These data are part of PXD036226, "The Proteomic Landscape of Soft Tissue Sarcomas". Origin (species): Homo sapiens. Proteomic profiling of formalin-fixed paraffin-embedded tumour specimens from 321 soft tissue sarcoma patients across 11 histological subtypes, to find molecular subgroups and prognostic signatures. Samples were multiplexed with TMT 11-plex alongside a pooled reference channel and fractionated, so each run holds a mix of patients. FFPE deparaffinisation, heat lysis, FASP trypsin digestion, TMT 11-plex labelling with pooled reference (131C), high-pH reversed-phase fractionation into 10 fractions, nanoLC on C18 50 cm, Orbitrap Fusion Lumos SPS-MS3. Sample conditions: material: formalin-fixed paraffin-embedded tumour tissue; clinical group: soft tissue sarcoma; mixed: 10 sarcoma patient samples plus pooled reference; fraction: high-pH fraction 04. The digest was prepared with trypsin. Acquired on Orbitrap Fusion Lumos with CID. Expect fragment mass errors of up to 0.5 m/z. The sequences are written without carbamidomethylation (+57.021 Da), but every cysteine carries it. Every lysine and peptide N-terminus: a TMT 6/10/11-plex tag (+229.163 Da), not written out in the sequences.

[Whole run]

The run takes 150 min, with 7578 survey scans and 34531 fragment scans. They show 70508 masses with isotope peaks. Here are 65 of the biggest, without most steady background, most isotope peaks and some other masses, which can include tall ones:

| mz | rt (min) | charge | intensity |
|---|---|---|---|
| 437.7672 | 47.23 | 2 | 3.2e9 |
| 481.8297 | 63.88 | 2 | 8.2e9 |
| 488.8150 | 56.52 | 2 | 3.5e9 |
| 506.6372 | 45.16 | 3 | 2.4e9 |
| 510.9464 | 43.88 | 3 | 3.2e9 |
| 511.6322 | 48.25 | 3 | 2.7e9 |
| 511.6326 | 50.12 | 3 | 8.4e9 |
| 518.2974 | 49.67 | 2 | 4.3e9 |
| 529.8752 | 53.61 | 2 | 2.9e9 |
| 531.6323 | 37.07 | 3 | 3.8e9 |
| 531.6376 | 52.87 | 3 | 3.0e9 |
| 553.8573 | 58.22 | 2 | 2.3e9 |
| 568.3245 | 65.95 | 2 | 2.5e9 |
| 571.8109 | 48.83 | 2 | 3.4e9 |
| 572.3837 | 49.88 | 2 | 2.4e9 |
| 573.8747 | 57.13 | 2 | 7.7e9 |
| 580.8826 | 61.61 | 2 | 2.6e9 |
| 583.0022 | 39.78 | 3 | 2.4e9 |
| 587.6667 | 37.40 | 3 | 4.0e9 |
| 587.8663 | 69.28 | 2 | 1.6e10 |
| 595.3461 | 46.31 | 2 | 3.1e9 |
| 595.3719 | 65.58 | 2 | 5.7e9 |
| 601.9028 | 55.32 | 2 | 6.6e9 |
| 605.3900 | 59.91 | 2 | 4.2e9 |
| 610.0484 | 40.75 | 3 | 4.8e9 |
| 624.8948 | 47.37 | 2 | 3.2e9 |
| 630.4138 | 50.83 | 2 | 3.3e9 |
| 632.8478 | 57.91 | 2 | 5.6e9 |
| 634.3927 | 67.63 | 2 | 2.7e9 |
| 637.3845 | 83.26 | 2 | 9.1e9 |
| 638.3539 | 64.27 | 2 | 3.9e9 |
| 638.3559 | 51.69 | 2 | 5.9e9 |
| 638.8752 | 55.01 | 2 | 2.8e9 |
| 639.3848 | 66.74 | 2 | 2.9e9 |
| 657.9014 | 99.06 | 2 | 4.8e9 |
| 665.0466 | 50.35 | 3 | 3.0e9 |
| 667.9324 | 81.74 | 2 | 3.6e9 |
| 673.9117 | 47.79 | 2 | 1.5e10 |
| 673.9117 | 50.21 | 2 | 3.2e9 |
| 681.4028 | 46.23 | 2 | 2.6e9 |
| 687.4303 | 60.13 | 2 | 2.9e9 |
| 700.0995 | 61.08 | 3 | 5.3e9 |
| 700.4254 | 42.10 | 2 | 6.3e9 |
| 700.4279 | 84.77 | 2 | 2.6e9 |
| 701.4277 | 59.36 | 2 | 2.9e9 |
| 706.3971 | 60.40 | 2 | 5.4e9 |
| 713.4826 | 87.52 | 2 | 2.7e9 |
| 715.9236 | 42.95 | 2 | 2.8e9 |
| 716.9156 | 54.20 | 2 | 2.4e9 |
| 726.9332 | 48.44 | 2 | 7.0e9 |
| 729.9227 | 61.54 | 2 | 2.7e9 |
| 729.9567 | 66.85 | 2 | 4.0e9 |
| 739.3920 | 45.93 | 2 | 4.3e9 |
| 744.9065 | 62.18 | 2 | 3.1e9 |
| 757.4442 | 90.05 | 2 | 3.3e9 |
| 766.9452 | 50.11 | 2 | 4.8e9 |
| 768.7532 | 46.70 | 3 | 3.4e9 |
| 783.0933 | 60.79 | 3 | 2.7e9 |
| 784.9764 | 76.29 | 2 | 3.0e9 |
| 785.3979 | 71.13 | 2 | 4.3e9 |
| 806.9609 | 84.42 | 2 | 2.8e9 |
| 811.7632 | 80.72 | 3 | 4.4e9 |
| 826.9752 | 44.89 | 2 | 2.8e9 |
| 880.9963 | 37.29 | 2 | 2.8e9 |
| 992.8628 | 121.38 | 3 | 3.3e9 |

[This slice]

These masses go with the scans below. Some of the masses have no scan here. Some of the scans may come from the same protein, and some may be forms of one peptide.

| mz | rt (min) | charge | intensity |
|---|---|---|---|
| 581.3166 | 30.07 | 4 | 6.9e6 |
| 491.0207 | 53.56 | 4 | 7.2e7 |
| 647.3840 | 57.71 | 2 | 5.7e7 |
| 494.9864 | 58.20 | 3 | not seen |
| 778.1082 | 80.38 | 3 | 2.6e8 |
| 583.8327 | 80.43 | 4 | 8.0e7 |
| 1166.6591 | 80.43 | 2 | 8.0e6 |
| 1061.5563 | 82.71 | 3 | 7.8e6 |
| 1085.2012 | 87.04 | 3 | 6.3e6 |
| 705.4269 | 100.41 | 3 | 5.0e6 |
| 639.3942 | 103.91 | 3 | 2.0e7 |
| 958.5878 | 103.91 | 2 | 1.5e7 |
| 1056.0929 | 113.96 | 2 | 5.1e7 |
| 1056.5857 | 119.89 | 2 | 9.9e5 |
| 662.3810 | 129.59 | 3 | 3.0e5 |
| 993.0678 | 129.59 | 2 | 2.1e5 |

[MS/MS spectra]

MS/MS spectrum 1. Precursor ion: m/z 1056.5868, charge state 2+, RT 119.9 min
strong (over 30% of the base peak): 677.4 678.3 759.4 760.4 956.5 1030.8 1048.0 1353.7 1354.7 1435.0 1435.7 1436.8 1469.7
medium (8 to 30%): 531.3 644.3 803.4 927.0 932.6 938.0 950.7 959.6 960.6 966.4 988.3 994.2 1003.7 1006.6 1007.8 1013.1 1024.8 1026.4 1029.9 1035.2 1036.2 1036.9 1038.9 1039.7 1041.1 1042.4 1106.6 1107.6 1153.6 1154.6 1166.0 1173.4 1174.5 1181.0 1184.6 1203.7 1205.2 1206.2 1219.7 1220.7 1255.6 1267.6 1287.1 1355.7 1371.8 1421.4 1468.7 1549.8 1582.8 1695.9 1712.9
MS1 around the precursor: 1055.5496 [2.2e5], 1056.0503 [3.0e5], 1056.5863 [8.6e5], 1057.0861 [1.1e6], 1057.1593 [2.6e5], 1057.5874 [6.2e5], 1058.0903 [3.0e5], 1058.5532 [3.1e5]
Fragment matches: 677.4 [y5]; 1006.6 [y8]; 1153.6 [y9]; 1353.7 [y11]; 1468.7 [y12]; 531.3 [b3]; 644.3 [b4]; 759.4 [b5]; 959.6 [b7]; 1106.6 [b8]; 1219.7 [b9]; 1435.7 [b11]; 1048.0 [prec-H2O++]; 760.4 [b5 13C]
Match: STLIN[Deamidated]SLFLTDLYPER
Confidence: favoured
Alternative assignments: -

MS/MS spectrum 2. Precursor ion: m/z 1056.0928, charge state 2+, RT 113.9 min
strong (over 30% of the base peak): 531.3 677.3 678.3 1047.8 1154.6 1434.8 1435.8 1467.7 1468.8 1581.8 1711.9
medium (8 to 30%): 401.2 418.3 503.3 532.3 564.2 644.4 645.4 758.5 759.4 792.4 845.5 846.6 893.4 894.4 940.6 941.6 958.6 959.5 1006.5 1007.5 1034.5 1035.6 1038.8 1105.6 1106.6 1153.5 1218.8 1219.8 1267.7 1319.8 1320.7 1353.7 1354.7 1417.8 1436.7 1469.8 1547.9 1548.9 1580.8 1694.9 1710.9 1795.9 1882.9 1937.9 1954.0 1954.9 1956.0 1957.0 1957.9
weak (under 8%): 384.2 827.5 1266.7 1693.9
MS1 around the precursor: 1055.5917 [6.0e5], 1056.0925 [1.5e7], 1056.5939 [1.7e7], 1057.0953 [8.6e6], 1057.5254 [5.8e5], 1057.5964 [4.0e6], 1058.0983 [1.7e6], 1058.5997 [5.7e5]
Fragment matches: 401.2 [y3]; 564.2 [y4]; 677.3 [y5]; 792.4 [y6]; 893.4 [y7]; 1006.5 [y8]; 1153.5 [y9]; 1266.7 [y10]; 1353.7 [y11]; 1467.7 [y12]; 1580.8 [y13]; 418.3 [b2]; 531.3 [b3]; 644.4 [b4]; 758.5 [b5]; 845.5 [b6]; 958.6 [b7]; 1105.6 [b8]; 1218.8 [b9]; 1319.8 [b10]; 1434.8 [b11]; 1547.9 [b12]; 1710.9 [b13]; 384.2 [y3-NH3]; 827.5 [b6-H2O]; 940.6 [b7-H2O]; 1417.8 [b11-NH3]; 503.3 [a3]; 532.3 [b3 13C]; 645.4 [b4 13C]; 678.3 [y5 13C]; 759.4 [b5 13C]; 846.6 [b6 13C]; 894.4 [y7 13C]
Match: STLINSLFLTDLYPER
Confidence: secure
Alternative assignments: -

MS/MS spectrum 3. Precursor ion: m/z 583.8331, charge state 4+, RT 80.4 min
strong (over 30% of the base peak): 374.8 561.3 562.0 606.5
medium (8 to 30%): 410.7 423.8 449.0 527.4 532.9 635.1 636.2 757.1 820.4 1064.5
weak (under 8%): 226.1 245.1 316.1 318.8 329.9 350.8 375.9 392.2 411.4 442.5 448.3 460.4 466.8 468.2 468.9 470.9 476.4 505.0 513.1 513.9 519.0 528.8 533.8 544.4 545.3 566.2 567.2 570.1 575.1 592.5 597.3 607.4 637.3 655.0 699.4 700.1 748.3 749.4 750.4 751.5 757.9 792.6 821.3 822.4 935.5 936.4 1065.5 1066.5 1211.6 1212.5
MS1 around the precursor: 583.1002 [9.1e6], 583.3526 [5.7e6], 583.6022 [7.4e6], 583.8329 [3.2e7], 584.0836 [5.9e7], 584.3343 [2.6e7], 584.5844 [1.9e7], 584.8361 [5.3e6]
Fragment matches: 350.8 [y4++]; 449.0 [y6++]; 561.3 [y8++]; 374.8 [y8+++]; 635.1 [y9++]; 423.8 [y9+++]; 699.4 [y10++]; 757.1 [y11++]; 792.6 [y12++]; 749.4 [b4]; 820.4 [b5]; 410.7 [b5++]; 935.5 [b6]; 1064.5 [b7]; 532.9 [b7++]; 1211.6 [b8]; 606.5 [b8++]; 597.3 [b8-H2O++]; 750.4 [b4 13C]; 821.3 [b5 13C]; 936.4 [b6 13C]; 1065.5 [b7 13C]; 1212.5 [b8 13C]
Match: FVCLADEFPQPVRPAK
Confidence: secure
Alternative assignments: -

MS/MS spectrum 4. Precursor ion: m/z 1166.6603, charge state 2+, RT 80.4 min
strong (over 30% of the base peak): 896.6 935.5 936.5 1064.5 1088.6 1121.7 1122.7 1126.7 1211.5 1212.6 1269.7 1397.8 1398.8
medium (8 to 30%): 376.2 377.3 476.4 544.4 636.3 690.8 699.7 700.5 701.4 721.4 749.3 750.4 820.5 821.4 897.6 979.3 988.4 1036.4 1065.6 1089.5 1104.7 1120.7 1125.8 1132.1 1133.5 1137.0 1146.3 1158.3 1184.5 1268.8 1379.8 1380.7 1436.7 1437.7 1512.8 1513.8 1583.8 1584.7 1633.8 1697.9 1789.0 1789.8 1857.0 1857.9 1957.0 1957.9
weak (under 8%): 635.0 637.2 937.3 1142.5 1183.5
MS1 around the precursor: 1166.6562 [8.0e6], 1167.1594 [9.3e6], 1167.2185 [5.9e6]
Same neutral mass as scan 3, at another charge and at about the same time. Shared peaks include scan 3's b4, b5, b6, b7, b8, y9++ and y10++.
Fragment matches: 376.2 [y1]; 544.4 [y3]; 896.6 [y6]; 1121.7 [y8]; 1268.8 [y9]; 635.0 [y9++]; 1397.8 [y10]; 699.7 [y10++]; 1512.8 [y11]; 1583.8 [y12]; 1857.0 [y14]; 377.3 [b1]; 476.4 [b2]; 636.3 [b3]; 749.3 [b4]; 820.5 [b5]; 935.5 [b6]; 1064.5 [b7]; 1211.5 [b8]; 1436.7 [b10]; 1789.0 [b13]; 1957.0 [b15]; 1104.7 [y8-NH3]; 1379.8 [y10-H2O]; 1380.7 [y10-NH3]; 721.4 [a4]; 1183.5 [a8]; 637.2 [b3 13C]; 750.4 [b4 13C]; 936.5 [b6 13C]; 1065.6 [b7 13C]; 1122.7 [y8 13C]; 1957.9 [b15 13C]
Match: FVCLADEFPQPVRPAK
Confidence: secure
Alternative assignments: -

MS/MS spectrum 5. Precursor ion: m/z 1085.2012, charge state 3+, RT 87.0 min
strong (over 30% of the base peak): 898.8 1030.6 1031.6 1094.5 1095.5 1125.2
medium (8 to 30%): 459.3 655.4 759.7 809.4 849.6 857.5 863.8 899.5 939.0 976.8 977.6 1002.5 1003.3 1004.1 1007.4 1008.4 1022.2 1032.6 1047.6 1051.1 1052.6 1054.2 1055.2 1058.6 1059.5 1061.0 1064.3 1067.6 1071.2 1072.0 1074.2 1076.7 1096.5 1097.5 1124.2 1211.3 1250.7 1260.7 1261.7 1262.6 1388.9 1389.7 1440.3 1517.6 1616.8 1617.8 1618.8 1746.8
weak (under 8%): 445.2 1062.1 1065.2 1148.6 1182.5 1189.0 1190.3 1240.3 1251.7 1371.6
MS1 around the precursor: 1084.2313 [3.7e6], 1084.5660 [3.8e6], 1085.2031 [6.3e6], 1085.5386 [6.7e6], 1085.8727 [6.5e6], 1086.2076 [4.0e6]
Fragment matches: 1007.4 [y6]; 1094.5 [y7]; 1250.7 [y9]; 1054.2 [y16++]; 459.3 [b2]; 655.4 [b4]; 1260.7 [b9]; 1388.9 [b10]; 1517.6 [b11]; 1616.8 [b12]; 809.4 [b12++]; 1002.5 [b15++]; 1030.6 [b16++]; 1124.2 [b18++]; 1371.6 [b10-NH3]; 1022.2 [b16-H2O++]; 1008.4 [y6 13C]; 1251.7 [y9 13C]; 1261.7 [b9 13C]; 1389.7 [b10 13C]
Match: TQPVTFDEIQEVEEEGVSPM[Oxidation]EEEK
Confidence: probable
Alternative assignments: -

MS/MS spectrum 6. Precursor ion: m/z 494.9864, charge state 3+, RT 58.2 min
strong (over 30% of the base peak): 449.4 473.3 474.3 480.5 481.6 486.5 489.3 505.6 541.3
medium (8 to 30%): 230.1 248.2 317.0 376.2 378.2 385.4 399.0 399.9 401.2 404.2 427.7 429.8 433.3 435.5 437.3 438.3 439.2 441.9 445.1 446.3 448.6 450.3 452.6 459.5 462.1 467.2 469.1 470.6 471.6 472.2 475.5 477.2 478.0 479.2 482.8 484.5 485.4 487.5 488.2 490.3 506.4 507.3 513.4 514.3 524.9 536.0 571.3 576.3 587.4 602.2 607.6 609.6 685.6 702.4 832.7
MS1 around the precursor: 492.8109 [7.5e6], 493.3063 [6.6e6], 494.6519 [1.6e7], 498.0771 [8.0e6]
Fragment matches: 376.2 [y1]; 473.3 [y2]; 685.6 [y4]; 514.3 [b2]; 505.6 [b7++]
Match: M[Oxidation]HLGLVIPK with an M+1 precursor
Confidence: uncertain
Alternative assignments: -

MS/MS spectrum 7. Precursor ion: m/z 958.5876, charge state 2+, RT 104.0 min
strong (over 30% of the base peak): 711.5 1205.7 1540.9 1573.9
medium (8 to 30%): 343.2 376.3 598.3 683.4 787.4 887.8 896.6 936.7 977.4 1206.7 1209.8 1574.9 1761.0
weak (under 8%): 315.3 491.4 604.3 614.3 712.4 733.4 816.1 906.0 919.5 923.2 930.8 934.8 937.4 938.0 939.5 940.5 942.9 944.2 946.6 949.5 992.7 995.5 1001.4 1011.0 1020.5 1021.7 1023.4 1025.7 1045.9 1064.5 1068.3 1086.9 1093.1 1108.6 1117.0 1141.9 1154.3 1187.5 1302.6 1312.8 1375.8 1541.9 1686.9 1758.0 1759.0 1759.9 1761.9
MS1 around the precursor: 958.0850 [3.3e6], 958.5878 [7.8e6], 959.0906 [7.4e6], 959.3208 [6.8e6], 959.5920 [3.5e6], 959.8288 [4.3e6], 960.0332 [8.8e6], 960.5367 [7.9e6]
Fragment matches: 376.3 [y1]; 491.4 [y2]; 604.3 [y3]; 733.4 [y4]; 896.6 [y5]; 995.5 [y6]; 1108.6 [y7]; 1205.7 [y8]; 1375.8 [y10]; 1573.9 [y12]; 787.4 [y12++]; 343.2 [b1]; 598.3 [b4]; 711.5 [b5]; 1312.8 [b10]; 1540.9 [b12]; 315.3 [a1]; 683.4 [a5]; 992.7 [a8]; 712.4 [b5 13C]; 1206.7 [y8 13C]; 1541.9 [b12 13C]; 1574.9 [y12 13C]
Match: LPTGIPIVYELDK
Confidence: secure
Alternative assignments: -

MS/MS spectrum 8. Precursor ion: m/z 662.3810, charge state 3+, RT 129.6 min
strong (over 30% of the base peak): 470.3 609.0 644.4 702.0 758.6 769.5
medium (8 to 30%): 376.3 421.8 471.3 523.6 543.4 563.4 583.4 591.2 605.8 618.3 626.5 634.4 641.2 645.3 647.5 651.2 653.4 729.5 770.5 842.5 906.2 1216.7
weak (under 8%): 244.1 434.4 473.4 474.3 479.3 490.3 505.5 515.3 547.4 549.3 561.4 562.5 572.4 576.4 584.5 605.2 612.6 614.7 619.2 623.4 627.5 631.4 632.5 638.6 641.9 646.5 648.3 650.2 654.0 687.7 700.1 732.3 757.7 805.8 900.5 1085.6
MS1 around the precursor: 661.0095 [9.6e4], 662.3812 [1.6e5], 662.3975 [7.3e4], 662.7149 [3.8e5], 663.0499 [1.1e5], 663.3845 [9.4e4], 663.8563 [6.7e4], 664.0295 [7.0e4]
Fragment matches: 470.3 [y4]; 583.4 [y5]; 769.5 [y6]; 900.5 [y7]; 572.4 [y9++]; 543.4 [b3]; 729.5 [b5]; 842.5 [b6]; 421.8 [b6++]; 479.3 [b7++]; 1085.6 [b8]; 1216.7 [b9]; 609.0 [b9++]; 702.0 [b10++]; 758.6 [b11++]; 906.2 [b14++]; 563.4 [y9-H2O++]; 471.3 [y4 13C]; 584.5 [y5 13C]; 770.5 [y6 13C]
Match: TVLDAIDQMWLPVVR
Confidence: secure
Alternative assignments: -

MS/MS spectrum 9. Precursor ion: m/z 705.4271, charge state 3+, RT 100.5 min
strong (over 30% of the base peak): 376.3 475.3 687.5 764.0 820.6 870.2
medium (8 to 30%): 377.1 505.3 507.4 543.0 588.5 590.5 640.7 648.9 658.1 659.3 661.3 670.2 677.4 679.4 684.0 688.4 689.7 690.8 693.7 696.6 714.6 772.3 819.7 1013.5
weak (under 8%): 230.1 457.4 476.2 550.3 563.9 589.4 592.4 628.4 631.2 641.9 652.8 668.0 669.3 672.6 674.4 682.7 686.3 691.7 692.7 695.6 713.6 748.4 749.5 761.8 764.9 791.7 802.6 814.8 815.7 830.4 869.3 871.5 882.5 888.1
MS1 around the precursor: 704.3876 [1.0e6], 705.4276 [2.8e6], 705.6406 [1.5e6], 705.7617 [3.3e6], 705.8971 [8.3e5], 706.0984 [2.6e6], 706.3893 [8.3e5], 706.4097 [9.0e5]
Fragment matches: 376.3 [y1]; 475.3 [y2]; 588.5 [y3]; 687.5 [y4]; 1013.5 [b8]; 507.4 [b8++]; 543.0 [b9++]; 658.1 [b11++]; 714.6 [b12++]; 764.0 [b13++]; 820.6 [b14++]; 870.2 [b15++]; 457.4 [y2-H2O]; 648.9 [b11-H2O++]; 377.1 [y1 13C]; 476.2 [y2 13C]; 589.4 [y3 13C]; 688.4 [y4 13C]
Match: AQGLEEGVAETLVLVK
Confidence: probable
Alternative assignments: -

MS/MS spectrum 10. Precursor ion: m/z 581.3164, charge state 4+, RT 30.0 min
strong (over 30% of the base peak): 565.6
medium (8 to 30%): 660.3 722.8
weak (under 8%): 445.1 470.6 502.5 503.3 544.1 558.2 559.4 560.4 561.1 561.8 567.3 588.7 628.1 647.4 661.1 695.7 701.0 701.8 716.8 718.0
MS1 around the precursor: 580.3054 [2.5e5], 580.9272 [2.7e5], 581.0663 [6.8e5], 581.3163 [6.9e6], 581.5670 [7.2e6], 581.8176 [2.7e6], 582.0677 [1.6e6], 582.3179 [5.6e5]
Fragment matches: 560.4 [y3]; 718.0 [y9++]
Match: RPM[Oxidation]EEDGEEKSPSK
Confidence: probable
Alternative assignments: -

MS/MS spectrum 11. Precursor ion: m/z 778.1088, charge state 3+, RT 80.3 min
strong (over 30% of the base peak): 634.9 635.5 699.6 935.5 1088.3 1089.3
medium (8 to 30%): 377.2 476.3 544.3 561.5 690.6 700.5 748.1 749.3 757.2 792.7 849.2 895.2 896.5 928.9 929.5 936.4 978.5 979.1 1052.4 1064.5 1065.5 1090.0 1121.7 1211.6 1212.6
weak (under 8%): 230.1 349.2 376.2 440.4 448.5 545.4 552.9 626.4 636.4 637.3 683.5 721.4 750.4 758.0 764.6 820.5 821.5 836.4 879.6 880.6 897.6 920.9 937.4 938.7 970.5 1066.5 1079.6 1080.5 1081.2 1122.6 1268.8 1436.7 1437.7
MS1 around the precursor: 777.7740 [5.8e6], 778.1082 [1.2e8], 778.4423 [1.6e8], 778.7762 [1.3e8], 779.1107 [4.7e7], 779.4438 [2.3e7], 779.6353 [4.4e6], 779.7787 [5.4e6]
Same neutral mass as scan 3, at another charge and at about the same time. The peaks in common include that scan's b6, b7, b8, y8++, y9++, y10++, y11++ and y12++.
Fragment matches: 376.2 [y1]; 544.3 [y3]; 896.5 [y6]; 1121.7 [y8]; 561.5 [y8++]; 1268.8 [y9]; 634.9 [y9++]; 699.6 [y10++]; 757.2 [y11++]; 792.7 [y12++]; 849.2 [y13++]; 928.9 [y14++]; 978.5 [y15++]; 377.2 [b1]; 476.3 [b2]; 749.3 [b4]; 820.5 [b5]; 935.5 [b6]; 1064.5 [b7]; 1211.6 [b8]; 1436.7 [b10]; 895.2 [b13++]; 979.1 [b15++]; 683.5 [y4-NH3]; 879.6 [y6-NH3]; 690.6 [y10-H2O++]; 748.1 [y11-H2O++]; 349.2 [a1]; 721.4 [a4]; 545.4 [y3 13C]; 750.4 [b4 13C]; 821.5 [b5 13C]; 880.6 [y6-NH3 13C]; 897.6 [y6 13C]; 936.4 [b6 13C]; 1065.5 [b7 13C]; 1122.6 [y8 13C]; 1212.6 [b8 13C]; 1437.7 [b10 13C]
Match: FVCLADEFPQPVRPAK
Confidence: secure
Alternative assignments: -

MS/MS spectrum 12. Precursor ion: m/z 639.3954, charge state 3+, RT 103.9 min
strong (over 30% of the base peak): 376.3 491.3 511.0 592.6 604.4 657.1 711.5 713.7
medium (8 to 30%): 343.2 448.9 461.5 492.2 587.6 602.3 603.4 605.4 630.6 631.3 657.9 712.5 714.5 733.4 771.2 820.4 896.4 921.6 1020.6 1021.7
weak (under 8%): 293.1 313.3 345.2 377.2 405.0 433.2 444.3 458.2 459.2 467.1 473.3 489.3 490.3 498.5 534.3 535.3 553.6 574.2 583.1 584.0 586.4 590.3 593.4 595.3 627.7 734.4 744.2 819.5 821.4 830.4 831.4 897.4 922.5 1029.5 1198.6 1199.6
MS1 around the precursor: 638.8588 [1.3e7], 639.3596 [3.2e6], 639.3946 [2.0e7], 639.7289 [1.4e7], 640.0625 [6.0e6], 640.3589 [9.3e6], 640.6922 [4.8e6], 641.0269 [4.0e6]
The same neutral mass as scan 7, in a different charge state and at about the same time. Shared peaks include that scan's b1, b5, y1, y2, y3, y4 and y5.
Fragment matches: 376.3 [y1]; 491.3 [y2]; 604.4 [y3]; 733.4 [y4]; 896.4 [y5]; 448.9 [y5++]; 603.4 [y8++]; 343.2 [b1]; 711.5 [b5]; 921.6 [b7]; 461.5 [b7++]; 1020.6 [b8]; 511.0 [b8++]; 592.6 [b9++]; 657.1 [b10++]; 713.7 [b11++]; 771.2 [b12++]; 473.3 [y2-H2O]; 586.4 [y3-H2O]; 377.2 [y1 13C]; 492.2 [y2 13C]; 605.4 [y3 13C]; 712.5 [b5 13C]; 734.4 [y4 13C]; 897.4 [y5 13C]; 922.5 [b7 13C]; 1021.7 [b8 13C]
Match: LPTGIPIVYELDK
Confidence: secure
Alternative assignments: -

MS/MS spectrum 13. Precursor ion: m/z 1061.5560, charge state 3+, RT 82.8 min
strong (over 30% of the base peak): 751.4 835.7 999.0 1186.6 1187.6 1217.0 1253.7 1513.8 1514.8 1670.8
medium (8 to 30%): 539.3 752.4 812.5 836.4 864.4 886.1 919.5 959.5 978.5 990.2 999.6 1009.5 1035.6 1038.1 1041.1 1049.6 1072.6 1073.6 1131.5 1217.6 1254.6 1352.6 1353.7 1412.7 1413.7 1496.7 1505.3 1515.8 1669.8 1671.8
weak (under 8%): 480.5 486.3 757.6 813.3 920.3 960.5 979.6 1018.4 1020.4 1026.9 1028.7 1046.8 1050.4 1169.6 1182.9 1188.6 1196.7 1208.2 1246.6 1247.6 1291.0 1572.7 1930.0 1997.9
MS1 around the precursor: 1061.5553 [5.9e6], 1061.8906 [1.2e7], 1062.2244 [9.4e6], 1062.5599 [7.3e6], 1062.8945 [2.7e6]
Fragment matches: 539.3 [y4]; 751.4 [y6]; 864.4 [y7]; 978.5 [y8]; 1049.6 [y9]; 1196.7 [y10]; 1253.7 [y11]; 1352.6 [y12]; 1572.7 [y14]; 1669.8 [y15]; 835.7 [y15++]; 886.1 [y16++]; 999.0 [y18++]; 1413.7 [y25++]; 486.3 [b2]; 812.5 [b5]; 959.5 [b6]; 480.5 [b6++]; 1072.6 [b7]; 1186.6 [b8]; 1412.7 [b10]; 1513.8 [b11]; 1930.0 [b15]; 1217.0 [b20++]; 990.2 [y18-H2O++]; 1169.6 [b8-NH3]; 1496.7 [b11-NH3 or b25-NH3++]; 752.4 [y6 13C]; 813.3 [b5 13C]; 979.6 [y8 13C]; 1073.6 [b7 13C]; 1187.6 [b8 13C]; 1254.6 [y11 13C]; 1353.7 [y12 13C]; 1514.8 [b11 13C]
Match: QQPTQFINPETPGYVGFANLPN[Deamidated]QVHR
Confidence: probable
Alternative assignments: -

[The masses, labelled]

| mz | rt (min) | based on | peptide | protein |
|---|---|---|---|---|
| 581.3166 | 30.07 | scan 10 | RPM[Oxidation]EEDGEEKSPSK | ILF3 |
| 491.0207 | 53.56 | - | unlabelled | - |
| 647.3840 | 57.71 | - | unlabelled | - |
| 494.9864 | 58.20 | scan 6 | M[Oxidation]HLGLVIPK with an M+1 precursor (uncertain) | ASPH, if the peptide is right |
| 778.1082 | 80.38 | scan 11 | FVCLADEFPQPVRPAK | C11orf96 |
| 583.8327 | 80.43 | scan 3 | FVCLADEFPQPVRPAK | C11orf96 |
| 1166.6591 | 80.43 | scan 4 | FVCLADEFPQPVRPAK | C11orf96 |
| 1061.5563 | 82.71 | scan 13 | QQPTQFINPETPGYVGFANLPN[Deamidated]QVHR | SEPTIN2 |
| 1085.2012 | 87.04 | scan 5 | TQPVTFDEIQEVEEEGVSPM[Oxidation]EEEK | C11orf96 |
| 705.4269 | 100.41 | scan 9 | AQGLEEGVAETLVLVK | PTK7 |
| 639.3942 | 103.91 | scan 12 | LPTGIPIVYELDK | PGAM1 (or a close relative) |
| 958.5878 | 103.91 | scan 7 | LPTGIPIVYELDK | PGAM1 (or a close relative) |
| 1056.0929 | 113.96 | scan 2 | STLINSLFLTDLYPER | SEPTIN2 |
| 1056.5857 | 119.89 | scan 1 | STLIN[Deamidated]SLFLTDLYPER (uncertain) | SEPTIN2, if the peptide is right |
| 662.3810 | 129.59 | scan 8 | TVLDAIDQMWLPVVR | PGAM1 (or a close relative) |
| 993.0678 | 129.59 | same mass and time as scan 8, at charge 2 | TVLDAIDQMWLPVVR | PGAM1 (or a close relative) |

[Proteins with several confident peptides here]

- Scans 2 and 13: 2 peptides of Septin-2 (SEPTIN2, Q15019). These scans cover residues 4-29 and 51-66 of its 361 residues. Scan 1 may belong here too.
- Scans 3, 4, 5 and 11: 2 peptides of Uncharacterized protein C11orf96 (C11orf96, Q7Z7L8). These scans cover residues 22-37 and 55-78 of its 122 residues.
- Scans 7, 8 and 12: 2 peptides of Phosphoglycerate mutase 1 (PGAM1, P18669). These scans cover residues 69-83 and 210-222 of its 254 residues. Each could also come from a close relative.